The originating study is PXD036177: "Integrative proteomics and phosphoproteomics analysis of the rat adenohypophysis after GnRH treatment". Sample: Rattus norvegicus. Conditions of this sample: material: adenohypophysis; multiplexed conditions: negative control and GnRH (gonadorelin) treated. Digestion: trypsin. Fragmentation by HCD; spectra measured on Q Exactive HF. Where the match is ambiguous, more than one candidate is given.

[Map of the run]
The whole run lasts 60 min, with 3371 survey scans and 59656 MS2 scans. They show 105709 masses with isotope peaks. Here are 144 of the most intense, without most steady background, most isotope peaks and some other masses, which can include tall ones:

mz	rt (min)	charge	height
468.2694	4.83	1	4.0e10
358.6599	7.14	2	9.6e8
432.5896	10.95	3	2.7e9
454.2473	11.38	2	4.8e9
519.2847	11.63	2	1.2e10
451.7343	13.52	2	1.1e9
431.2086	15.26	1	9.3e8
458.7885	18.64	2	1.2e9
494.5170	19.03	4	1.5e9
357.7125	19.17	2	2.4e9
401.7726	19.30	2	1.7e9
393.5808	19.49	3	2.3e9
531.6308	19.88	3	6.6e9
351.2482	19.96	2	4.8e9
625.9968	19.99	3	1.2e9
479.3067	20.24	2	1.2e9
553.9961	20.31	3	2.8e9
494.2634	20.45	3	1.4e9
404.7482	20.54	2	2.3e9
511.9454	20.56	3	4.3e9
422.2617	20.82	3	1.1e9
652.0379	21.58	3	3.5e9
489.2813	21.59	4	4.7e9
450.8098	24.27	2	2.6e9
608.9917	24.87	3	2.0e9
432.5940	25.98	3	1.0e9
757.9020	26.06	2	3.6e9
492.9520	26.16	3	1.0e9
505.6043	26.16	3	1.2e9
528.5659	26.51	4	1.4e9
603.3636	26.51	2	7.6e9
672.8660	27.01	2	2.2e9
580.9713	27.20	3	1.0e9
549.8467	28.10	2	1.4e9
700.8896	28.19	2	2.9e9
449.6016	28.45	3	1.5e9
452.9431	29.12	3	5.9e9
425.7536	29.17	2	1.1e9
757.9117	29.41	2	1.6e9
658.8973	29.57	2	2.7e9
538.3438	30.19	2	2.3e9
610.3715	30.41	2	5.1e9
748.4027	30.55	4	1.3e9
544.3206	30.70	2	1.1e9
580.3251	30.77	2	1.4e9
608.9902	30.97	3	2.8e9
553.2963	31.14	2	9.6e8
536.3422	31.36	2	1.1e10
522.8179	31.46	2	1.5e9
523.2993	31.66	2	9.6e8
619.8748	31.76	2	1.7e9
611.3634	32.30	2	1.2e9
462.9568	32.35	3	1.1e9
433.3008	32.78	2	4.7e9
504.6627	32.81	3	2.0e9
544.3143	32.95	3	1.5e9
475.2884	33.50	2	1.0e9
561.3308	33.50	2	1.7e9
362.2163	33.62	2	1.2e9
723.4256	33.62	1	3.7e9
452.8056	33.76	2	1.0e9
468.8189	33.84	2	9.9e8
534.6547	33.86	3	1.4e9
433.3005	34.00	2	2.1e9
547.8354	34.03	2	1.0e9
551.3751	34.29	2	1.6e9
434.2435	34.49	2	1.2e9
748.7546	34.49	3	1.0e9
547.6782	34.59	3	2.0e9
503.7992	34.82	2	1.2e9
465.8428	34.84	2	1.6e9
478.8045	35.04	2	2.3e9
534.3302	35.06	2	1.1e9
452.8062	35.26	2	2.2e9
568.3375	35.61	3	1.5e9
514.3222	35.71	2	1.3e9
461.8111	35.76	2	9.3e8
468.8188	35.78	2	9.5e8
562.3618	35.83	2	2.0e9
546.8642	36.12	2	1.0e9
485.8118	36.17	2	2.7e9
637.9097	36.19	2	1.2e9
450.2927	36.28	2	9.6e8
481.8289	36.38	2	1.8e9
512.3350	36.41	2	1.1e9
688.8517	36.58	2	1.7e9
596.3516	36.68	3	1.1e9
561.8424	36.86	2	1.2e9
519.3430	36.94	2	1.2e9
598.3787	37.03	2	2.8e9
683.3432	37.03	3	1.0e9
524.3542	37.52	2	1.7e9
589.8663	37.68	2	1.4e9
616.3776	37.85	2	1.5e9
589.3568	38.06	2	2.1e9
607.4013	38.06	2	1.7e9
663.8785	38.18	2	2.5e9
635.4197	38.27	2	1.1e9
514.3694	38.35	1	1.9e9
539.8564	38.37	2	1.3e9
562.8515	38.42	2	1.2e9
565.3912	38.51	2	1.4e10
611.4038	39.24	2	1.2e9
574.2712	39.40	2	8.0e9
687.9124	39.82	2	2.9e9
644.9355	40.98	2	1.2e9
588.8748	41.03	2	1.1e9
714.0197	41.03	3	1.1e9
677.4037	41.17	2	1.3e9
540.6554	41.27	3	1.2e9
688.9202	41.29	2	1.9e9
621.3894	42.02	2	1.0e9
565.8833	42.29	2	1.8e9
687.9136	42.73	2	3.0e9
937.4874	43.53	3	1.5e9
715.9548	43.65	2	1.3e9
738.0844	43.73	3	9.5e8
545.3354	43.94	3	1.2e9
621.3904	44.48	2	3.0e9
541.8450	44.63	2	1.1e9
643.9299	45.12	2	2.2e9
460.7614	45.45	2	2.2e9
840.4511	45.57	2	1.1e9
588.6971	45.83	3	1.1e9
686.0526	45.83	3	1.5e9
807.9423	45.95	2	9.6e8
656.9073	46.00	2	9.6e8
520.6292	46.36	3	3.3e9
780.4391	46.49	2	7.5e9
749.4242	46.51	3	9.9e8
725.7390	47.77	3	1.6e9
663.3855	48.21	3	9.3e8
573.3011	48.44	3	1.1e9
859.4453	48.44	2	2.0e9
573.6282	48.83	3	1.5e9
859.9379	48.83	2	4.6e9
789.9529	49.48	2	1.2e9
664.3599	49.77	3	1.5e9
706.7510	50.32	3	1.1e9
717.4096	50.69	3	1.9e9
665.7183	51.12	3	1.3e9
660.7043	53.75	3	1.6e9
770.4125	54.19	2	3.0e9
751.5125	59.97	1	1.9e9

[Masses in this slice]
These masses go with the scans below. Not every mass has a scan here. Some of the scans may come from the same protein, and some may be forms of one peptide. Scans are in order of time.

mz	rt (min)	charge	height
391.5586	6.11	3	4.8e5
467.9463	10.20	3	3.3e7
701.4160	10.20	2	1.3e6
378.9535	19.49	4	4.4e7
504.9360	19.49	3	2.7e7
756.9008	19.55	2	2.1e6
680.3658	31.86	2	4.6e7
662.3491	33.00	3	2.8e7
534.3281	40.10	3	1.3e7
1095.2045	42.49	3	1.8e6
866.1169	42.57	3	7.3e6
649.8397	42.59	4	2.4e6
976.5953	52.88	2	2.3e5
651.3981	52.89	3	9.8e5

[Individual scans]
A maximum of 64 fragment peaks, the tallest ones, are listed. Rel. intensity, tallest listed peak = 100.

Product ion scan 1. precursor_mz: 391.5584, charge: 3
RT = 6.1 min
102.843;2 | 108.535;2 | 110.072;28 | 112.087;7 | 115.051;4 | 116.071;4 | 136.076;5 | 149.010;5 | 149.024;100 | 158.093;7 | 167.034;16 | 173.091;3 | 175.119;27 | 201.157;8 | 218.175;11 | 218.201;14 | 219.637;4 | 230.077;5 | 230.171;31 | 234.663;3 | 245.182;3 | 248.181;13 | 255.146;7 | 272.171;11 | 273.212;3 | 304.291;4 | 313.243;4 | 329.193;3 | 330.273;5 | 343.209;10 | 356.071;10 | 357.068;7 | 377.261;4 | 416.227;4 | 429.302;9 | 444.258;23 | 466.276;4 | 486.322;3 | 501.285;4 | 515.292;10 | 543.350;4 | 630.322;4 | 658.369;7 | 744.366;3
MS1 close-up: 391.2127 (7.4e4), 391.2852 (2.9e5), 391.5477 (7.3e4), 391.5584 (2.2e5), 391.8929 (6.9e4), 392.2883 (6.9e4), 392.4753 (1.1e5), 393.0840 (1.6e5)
Assignments: imm R-NH3 = 112.087 | y1-NH3 = 158.093 | y1 = 175.119 | GGD internal = 230.077 | whole tag = 230.171 | b3-H2O^2+ = 234.663 | y2-NH3 = 255.146 | y2 = 272.171 | a1 = 330.273 | y3 = 343.209 | b2 = 429.302 | y4 = 444.258 | b3 = 486.322 | y5 = 515.292 | b4 = 543.350 | y6 = 630.322 | b5 = 658.369 | y8 = 744.366
Shortlist:
#1 K[TMT6plex]AGGDATAPR (75%)
#2 [TMT6plex]-KAGGDATAPR (25%)
From: Large ribosomal subunit protein eL6 (Rpl6, P21533)

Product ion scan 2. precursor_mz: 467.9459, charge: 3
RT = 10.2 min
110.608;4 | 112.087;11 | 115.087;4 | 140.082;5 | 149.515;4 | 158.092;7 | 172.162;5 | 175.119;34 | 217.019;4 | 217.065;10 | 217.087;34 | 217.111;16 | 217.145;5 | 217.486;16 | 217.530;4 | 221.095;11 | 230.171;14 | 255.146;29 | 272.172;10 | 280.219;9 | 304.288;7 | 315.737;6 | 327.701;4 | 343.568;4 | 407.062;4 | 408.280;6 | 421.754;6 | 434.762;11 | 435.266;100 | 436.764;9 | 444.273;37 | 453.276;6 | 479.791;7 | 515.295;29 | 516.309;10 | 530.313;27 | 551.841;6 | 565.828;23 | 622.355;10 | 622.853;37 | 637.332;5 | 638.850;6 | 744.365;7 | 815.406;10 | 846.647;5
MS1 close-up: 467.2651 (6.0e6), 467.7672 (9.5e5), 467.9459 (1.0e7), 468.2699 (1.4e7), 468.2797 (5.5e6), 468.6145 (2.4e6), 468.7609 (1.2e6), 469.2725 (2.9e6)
Assignments: imm R-NH3 = 112.087 | y1-NH3 = 158.092 | y1 = 175.119 | whole tag = 230.171 | y2-NH3 = 255.146 | y2 = 272.172 | b5-H2O^2+ = 435.266 | b5^2+ = 444.273 | b6^2+ = 479.791 | y5 = 515.295 | b7^2+ = 530.313 | b8^2+ = 565.828 | y8 = 744.365 | y9 = 815.406
Shortlist:
#1 [TMT6plex]-K[TMT6plex]AGGDATAPR (99%)
From: Large ribosomal subunit protein eL6 (Rpl6, P21533)

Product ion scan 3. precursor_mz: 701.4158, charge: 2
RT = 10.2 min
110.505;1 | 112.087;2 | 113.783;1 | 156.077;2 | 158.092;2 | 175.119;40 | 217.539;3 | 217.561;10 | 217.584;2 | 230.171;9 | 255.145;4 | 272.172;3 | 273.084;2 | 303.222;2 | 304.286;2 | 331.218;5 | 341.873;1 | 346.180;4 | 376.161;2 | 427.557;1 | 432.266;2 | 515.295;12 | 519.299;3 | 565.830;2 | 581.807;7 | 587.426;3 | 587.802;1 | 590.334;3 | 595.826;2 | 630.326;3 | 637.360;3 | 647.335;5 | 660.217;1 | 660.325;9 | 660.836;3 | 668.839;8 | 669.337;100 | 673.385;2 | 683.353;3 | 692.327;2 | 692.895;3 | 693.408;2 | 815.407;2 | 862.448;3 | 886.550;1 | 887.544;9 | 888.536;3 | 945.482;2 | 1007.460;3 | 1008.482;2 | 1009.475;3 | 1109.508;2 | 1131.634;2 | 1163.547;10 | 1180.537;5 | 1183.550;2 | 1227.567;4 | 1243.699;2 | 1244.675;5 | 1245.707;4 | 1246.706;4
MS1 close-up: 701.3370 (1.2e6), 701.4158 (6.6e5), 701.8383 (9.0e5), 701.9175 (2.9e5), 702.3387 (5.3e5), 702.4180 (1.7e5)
Same neutral mass as scan 2, in a different charge state and at about the same time. Shared peaks include that scan's b8^2+, y1, y2, y5 and y9.
Assignments: imm R-NH3 = 112.087 | y1-NH3 = 158.092 | y1 = 175.119 | whole tag = 230.171 | y2-NH3 = 255.145 | y2 = 272.172 | y5 = 515.295 | b8^2+ = 565.830 | b1 = 587.426 | y6 = 630.326 | y7-H2O = 669.337 | parent-NH3^2+ = 692.895 | y9 = 815.407 | b5 = 887.544
Shortlist:
#1 [TMT6plex]-K[TMT6plex]AGGDATAPR (95%)
From: Large ribosomal subunit protein eL6 (Rpl6, P21533)

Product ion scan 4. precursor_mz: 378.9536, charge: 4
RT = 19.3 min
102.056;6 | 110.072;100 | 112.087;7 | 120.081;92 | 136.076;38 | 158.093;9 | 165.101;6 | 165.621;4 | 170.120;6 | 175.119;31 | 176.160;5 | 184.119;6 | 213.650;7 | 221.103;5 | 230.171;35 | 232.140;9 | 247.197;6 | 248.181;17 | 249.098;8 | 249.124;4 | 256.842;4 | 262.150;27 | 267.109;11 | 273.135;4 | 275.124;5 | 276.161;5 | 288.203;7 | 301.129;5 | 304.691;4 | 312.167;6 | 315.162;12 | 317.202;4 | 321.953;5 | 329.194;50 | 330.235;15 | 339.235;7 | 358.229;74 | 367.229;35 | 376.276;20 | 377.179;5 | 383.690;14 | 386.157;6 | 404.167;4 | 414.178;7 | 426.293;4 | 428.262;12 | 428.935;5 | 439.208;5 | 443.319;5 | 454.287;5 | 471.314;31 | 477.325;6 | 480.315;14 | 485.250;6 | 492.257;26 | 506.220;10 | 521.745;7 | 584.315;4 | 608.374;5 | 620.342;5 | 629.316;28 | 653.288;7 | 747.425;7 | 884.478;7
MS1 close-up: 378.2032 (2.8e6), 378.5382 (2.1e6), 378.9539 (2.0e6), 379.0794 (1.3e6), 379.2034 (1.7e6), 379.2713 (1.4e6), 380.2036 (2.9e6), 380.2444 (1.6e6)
Assignments: imm E = 102.056 | imm H = 110.072 | imm R-NH3 = 112.087 | imm F = 120.081 | imm Y = 136.076 | y1-NH3 = 158.093 | y3^2+ = 165.101 | y1 = 175.119 | whole tag = 230.171 | y2 = 232.140 | EH-H2O internal = 249.098 | EH internal = 267.109 | HY-CO internal = 273.135 | HH internal = 275.124 | HY internal = 301.129 | y3-NH3 = 312.167 | y5^2+ = 315.162 | y3 = 329.194 | a1 = 330.235 | b1 = 358.229 | y6^2+ = 383.690 | EHH-H2O internal = 386.157 | EHH internal = 404.167 | FEH internal = 414.178 | y7-H2O^2+ = 439.208 | a2 = 443.319 | b2-NH3 = 454.287 | b2 = 471.314 | y4 = 492.257 | y8^2+ = 521.745 | y5 = 629.316 | b4 = 747.425 | b5 = 884.478
Shortlist:
#1 [TMT6plex]-QIFEHHYPGR (99%)
From: Asparagine synthetase [glutamine-hydrolyzing] (Asns, P49088)

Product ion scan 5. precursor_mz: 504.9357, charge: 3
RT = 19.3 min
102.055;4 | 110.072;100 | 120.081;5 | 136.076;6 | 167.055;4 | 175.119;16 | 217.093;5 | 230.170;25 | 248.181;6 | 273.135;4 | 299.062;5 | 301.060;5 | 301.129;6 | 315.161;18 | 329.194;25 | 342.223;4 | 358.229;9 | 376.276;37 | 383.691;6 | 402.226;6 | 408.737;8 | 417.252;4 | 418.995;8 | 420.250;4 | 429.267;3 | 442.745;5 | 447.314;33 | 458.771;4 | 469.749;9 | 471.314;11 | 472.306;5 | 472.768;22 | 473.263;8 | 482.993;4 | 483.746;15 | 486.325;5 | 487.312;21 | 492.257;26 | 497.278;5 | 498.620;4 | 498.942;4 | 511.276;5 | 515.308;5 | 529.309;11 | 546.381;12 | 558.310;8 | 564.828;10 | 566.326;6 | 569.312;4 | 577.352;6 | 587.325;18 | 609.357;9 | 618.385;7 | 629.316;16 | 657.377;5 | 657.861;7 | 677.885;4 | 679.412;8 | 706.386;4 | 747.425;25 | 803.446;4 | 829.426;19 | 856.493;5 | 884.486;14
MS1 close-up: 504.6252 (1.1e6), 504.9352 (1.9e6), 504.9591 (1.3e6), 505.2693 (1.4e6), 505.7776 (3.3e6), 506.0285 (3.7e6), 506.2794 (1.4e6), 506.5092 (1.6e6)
The same neutral mass as scan 4, in a different charge state and at about the same time. Recurring here: scan 4's b4, b5, y1, y3, y4, y5, y5^2+ and y6^2+.
Assignments: imm E = 102.055 | imm H = 110.072 | imm F = 120.081 | imm Y = 136.076 | y1 = 175.119 | whole tag = 230.170 | HY-CO internal = 273.135 | HY internal = 301.129 | y5^2+ = 315.161 | y3 = 329.194 | b1 = 358.229 | y6^2+ = 383.691 | b5^2+ = 442.745 | b2 = 471.314 | y4 = 492.257 | b6^2+ = 511.276 | b3 = 618.385 | y5 = 629.316 | b4 = 747.425 | a5 = 856.493 | b5 = 884.486
Shortlist:
#1 [TMT6plex]-QIFEHHYPGR (99%)
From: Asparagine synthetase [glutamine-hydrolyzing] (Asns, P49088)

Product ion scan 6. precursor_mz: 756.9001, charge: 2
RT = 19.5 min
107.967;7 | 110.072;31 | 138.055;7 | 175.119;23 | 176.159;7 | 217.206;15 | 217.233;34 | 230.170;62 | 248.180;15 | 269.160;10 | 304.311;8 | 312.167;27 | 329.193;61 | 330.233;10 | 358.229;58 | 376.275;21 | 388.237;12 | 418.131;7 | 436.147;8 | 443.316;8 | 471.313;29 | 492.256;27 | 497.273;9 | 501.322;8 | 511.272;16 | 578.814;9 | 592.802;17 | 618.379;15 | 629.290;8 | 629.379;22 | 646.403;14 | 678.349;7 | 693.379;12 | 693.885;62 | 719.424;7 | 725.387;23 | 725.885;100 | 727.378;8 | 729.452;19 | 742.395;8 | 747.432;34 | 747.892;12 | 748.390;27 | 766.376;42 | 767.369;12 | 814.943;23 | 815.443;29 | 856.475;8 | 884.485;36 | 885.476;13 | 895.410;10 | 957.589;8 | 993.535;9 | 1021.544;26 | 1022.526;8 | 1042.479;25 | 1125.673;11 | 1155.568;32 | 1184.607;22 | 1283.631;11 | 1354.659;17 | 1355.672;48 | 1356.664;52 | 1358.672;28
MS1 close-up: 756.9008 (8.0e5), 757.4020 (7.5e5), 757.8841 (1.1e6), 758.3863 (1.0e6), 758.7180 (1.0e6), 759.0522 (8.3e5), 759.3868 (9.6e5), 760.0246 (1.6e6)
Same neutral mass as scan 4, in a different charge state and at about the same time. Shared peaks include scan 4's b1, b2, b4, b5, y1, y3 and y4.
Assignments: imm H = 110.072 | y1 = 175.119 | whole tag = 230.170 | y3-NH3 = 312.167 | y3 = 329.193 | a1 = 330.233 | b1 = 358.229 | a2 = 443.316 | b2 = 471.313 | y4 = 492.256 | b6^2+ = 511.272 | b7^2+ = 592.802 | b3 = 618.379 | a4 = 719.424 | b4 = 747.432 | parent-H2O^2+ = 747.892 | parent-NH3^2+ = 748.390 | y6 = 766.376 | b5 = 884.485 | y7 = 895.410 | b6 = 1021.544 | y8 = 1042.479 | y9 = 1155.568 | b7 = 1184.607
Shortlist:
#1 [TMT6plex]-QIFEHHYPGR (99%)
From: Asparagine synthetase [glutamine-hydrolyzing] (Asns, P49088)

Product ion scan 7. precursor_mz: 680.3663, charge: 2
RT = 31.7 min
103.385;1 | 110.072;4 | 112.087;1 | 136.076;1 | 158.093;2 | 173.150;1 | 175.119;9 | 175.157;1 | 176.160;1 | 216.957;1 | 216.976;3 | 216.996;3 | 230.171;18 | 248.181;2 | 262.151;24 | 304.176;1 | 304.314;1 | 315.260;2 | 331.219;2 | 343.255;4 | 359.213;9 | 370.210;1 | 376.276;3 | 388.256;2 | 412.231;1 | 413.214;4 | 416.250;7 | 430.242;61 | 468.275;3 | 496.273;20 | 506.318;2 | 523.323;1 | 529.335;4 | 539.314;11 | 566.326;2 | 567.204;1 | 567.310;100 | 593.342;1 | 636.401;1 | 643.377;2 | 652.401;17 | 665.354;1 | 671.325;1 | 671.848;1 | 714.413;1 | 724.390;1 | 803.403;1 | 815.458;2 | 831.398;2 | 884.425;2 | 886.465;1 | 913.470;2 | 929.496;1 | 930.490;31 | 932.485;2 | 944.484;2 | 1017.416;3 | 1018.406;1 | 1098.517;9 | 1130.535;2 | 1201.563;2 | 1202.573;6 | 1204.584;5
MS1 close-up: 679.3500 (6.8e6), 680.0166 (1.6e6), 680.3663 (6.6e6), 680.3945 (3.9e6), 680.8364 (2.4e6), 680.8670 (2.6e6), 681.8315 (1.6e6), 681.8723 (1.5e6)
Assignments: imm R-NH3 = 112.087 | y1-NH3 = 158.093 | y1 = 175.119 | whole tag = 230.171 | a1 = 388.256 | y4-H2O = 412.231 | y4-NH3 = 413.214 | b1 = 416.250 | y4 = 430.242 | b2 = 529.335 | b3 = 643.377 | parent-NH3^2+ = 671.848 | b4 = 714.413 | b5 = 815.458 | y8 = 831.398 | b6-NH3 = 913.470 | b6 = 930.490 | y9 = 944.484
Shortlist:
#1 [TMT6plex]-WINATDPSAR (99%)
From: Asparagine synthetase [glutamine-hydrolyzing] (Asns, P49088)

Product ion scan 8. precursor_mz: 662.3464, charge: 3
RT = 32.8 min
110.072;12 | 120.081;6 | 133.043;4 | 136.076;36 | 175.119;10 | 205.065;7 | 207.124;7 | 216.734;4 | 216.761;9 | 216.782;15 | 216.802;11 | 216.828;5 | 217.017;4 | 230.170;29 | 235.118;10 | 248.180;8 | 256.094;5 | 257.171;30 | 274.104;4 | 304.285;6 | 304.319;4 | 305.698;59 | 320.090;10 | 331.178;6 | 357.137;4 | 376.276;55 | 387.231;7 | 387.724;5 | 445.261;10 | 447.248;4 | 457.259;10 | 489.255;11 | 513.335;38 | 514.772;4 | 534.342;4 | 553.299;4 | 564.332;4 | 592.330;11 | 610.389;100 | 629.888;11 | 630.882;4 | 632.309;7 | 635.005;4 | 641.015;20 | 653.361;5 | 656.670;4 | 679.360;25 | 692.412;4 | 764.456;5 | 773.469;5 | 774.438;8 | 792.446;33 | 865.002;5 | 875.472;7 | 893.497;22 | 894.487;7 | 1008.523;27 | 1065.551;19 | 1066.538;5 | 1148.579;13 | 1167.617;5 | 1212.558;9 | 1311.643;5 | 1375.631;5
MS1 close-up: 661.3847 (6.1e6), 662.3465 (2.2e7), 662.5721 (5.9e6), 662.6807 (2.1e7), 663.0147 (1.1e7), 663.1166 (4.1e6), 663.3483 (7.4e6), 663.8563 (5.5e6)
Assignments: imm H = 110.072 | imm F = 120.081 | imm Y = 136.076 | GM[Oxidation] internal = 205.065 | PH-CO internal = 207.124 | whole tag = 230.170 | PH internal = 235.118 | TN[Deamidated]G-H2O internal = 256.094 | y2^2+ = 257.171 | TN[Deamidated]G internal = 274.104 | y3^2+ = 305.698 | N[Deamidated]GM[Oxidation] internal = 320.090 | y1 = 376.276 | y4^2+ = 387.231 | b2 = 445.261 | y6-CH4SO^2+ = 457.259 | y6^2+ = 489.255 | y2 = 513.335 | a3 = 564.332 | b3 = 592.330 | y3 = 610.389 | parent-CH4SO^3+ = 641.015 | parent-NH3^3+ = 656.670 | b4 = 679.360 | a5 = 764.456 | b5-H2O = 774.438 | b5 = 792.446 | b6-H2O = 875.472 | b6 = 893.497 | b7 = 1008.523 | b8 = 1065.551 | b9-CH4SO = 1148.579 | b10-CH4SO = 1311.643 | b10 = 1375.631
Shortlist:
#1 [TMT6plex]-SQFSLTN[Deamidated]GM[Oxidation]YPHK[TMT6plex] (99%)
From: Large ribosomal subunit protein eL6 (Rpl6, P21533)

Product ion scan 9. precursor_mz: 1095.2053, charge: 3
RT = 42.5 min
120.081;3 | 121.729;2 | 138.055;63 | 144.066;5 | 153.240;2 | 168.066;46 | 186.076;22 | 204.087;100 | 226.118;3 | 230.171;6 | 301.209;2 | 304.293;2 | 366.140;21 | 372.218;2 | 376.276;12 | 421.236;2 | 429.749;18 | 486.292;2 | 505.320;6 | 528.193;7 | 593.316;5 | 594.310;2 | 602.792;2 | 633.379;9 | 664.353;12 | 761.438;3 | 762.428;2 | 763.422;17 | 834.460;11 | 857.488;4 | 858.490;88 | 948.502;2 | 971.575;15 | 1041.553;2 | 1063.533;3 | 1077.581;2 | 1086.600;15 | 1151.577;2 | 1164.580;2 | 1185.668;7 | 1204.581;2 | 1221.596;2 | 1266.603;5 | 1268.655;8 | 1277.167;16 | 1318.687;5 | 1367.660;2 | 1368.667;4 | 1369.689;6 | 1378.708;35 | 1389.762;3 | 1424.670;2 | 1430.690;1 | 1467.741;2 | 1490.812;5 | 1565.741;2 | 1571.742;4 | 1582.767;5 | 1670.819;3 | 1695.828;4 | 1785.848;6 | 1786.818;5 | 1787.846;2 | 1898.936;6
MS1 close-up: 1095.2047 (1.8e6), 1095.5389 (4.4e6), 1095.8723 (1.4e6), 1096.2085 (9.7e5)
Assignments: imm F = 120.081 | HexNAc fragment oxonium = 138.055 | HexNAc fragment oxonium = 144.066 | HexNAc-2H2O oxonium = 168.066 | HexNAc-H2O oxonium = 186.076 | HexNAc oxonium = 204.087 | PQ internal = 226.118 | whole tag = 230.171 | b1 = 301.209 | HexHexNAc oxonium = 366.140 | y4-H2O^2+ = 372.218 | y1 = 376.276 | y5-NH3^2+ = 421.236 | y5^2+ = 429.749 | y6^2+ = 486.292 | y2 = 505.320 | Hex2HexNAc oxonium = 528.193 | b3 = 593.316 | y3 = 633.379 | b4 = 664.353 | y4 = 761.438 | b5 = 763.422 | b6 = 834.460 | y5 = 858.490 | b7 = 948.502 | y6 = 971.575 | b8 = 1063.533 | y7 = 1086.600 | b9 = 1164.580 | y8 = 1185.668 | b10-NH3 = 1204.581 | b10 = 1221.596 | Y0^2+ = 1277.167 | b11 = 1368.667 | Y1^2+ = 1378.708 | y10 = 1389.762 | b12 = 1467.741 | y11 = 1490.812 | b13-NH3 = 1565.741 | b13 = 1582.767
Shortlist:
#1 [TMT6plex]-AEYAVAN[Glycan:HexNAc2Hex2]DTGFVDIPQQEK[TMT6plex] (90%)
From: Procathepsin L (Ctsl, P07154)

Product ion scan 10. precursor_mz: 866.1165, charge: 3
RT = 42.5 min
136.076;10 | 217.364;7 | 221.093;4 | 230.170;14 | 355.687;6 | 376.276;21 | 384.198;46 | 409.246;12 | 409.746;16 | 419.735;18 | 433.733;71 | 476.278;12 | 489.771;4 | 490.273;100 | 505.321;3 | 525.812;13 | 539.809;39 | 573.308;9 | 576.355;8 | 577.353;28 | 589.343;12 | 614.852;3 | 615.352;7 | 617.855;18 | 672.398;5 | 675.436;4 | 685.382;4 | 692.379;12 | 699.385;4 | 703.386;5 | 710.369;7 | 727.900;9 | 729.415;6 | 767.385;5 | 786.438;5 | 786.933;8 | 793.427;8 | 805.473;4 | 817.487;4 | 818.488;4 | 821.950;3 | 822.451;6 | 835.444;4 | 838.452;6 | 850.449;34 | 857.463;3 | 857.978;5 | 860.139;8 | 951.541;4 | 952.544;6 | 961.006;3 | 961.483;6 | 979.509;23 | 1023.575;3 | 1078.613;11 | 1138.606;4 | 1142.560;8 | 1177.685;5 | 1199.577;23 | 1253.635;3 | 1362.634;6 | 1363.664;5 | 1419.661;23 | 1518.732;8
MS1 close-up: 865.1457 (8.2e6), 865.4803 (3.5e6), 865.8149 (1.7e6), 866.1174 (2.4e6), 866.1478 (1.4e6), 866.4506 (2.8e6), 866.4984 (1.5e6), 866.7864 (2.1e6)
Assignments: imm Y = 136.076 | GY internal = 221.093 | whole tag = 230.170 | b4^2+ = 355.687 | y1 = 376.276 | b5^2+ = 384.198 | b6^2+ = 433.733 | b7^2+ = 490.273 | b8^2+ = 539.809 | b3 = 573.308 | y3 = 577.353 | b9^2+ = 589.343 | b10^2+ = 617.855 | y4 = 692.379 | b11^2+ = 699.385 | b4 = 710.369 | b12^2+ = 727.900 | b5 = 767.385 | y5 = 793.427 | y6 = 850.449 | y7-H2O = 961.483 | b8 = 1078.613 | y8 = 1142.560 | b9 = 1177.685 | y9 = 1199.577 | y10 = 1362.634 | y11 = 1419.661 | y12 = 1518.732
Shortlist:
#1 [TMT6plex]-DLDHGVLVVGYGYEGTDSNK[TMT6plex] (99%)
From: Procathepsin L (Ctsl, P07154)

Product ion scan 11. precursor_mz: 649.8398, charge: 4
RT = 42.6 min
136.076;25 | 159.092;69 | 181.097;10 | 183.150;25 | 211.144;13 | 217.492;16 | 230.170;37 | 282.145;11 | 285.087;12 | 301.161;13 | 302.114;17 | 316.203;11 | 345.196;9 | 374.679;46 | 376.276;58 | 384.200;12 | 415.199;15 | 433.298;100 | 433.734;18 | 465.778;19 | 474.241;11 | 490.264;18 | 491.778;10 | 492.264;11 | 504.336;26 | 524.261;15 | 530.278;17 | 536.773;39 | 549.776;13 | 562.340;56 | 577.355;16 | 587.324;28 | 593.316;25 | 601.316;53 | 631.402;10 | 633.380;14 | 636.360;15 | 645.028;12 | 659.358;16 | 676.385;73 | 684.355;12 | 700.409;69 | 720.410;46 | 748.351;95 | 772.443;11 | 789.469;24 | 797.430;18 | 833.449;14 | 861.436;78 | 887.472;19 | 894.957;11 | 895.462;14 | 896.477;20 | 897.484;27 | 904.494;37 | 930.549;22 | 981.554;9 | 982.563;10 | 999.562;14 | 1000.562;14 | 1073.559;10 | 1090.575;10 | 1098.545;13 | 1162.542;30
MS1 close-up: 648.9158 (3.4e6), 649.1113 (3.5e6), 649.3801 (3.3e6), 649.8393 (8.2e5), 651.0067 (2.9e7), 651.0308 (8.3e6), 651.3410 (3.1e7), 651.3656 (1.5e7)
The same neutral mass as scan 10, in a different charge state and at about the same time. The peaks in common include scan 10's b5^2+, b6^2+, b7^2+, y1 and y3.
Assignments: imm Y = 136.076 | whole tag = 230.170 | b1 = 345.196 | y1 = 376.276 | b5^2+ = 384.200 | b6^2+ = 433.734 | b7^2+ = 490.264 | y3 = 577.355
Shortlist:
#1 [TMT6plex]-DLDHGVLVVGYGYEGTDSNK[TMT6plex] (90%)
From: Procathepsin L (Ctsl, P07154)

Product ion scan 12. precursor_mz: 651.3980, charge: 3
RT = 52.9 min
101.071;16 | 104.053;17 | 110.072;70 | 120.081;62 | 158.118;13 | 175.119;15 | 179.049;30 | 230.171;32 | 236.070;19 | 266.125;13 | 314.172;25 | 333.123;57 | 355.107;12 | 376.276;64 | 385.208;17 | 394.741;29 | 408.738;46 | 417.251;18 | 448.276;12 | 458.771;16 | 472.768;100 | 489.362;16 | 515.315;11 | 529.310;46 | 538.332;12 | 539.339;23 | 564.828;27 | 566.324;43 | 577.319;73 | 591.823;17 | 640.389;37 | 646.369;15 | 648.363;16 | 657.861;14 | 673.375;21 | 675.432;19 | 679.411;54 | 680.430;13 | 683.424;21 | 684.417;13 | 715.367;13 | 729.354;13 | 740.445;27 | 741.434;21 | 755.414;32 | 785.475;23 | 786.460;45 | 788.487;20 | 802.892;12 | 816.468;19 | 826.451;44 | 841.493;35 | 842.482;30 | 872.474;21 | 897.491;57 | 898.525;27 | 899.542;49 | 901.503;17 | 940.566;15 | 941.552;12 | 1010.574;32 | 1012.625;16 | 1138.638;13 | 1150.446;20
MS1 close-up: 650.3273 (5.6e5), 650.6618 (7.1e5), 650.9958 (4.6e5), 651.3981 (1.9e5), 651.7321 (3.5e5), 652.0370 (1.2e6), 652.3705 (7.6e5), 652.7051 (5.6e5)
Assignments: y1 = 175.119 | whole tag = 230.171 | b5 = 673.375 | y6 = 683.424 | y7 = 740.445 | b6 = 786.460 | y16-H2O^2+ = 788.487 | y8 = 841.493 | b7 = 899.542 | y9 = 940.566 | b8 = 1012.625
Shortlist:
#1 [TMT6plex]-Q[Deamidated]LGSGLLLVTGPLALNR (98%)
From: Large ribosomal subunit protein eL6 (Rpl6, P21533)

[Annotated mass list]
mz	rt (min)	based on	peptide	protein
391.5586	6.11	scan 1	K[TMT6plex]AGGDATAPR (site uncertain)	Rpl6
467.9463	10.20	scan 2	[TMT6plex]-K[TMT6plex]AGGDATAPR	Rpl6
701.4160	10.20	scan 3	[TMT6plex]-K[TMT6plex]AGGDATAPR	Rpl6
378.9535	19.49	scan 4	[TMT6plex]-QIFEHHYPGR	Asns
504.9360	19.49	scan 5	[TMT6plex]-QIFEHHYPGR	Asns
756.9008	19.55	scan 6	[TMT6plex]-QIFEHHYPGR	Asns
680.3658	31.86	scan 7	[TMT6plex]-WINATDPSAR	Asns
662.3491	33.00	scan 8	[TMT6plex]-SQFSLTN[Deamidated]GM[Oxidation]YPHK[TMT6plex]	Rpl6
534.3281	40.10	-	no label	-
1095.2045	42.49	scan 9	[TMT6plex]-AEYAVAN[Glycan:HexNAc2Hex2]DTGFVDIPQQEK[TMT6plex]	Ctsl
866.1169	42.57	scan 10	[TMT6plex]-DLDHGVLVVGYGYEGTDSNK[TMT6plex]	Ctsl
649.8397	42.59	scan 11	[TMT6plex]-DLDHGVLVVGYGYEGTDSNK[TMT6plex]	Ctsl
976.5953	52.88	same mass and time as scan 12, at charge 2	[TMT6plex]-Q[Deamidated]LGSGLLLVTGPLALNR	Rpl6
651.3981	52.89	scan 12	[TMT6plex]-Q[Deamidated]LGSGLLLVTGPLALNR	Rpl6

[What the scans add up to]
- Scans 1, 2, 3, 8 and 12: 3 peptides of Large ribosomal subunit protein eL6 (Rpl6, P21533). These scans cover residues 20-29, 177-193 and 283-295 of its 298 residues.
- Scans 4, 5, 6 and 7: 2 peptides of Asparagine synthetase [glutamine-hydrolyzing] (Asns, P49088). These scans cover residues 520-529 and 541-550 of its 561 residues.
- Scans 9, 10 and 11: 2 peptides of Procathepsin L (Ctsl, P07154). These scans cover residues 215-233 and 273-292 of its 334 residues.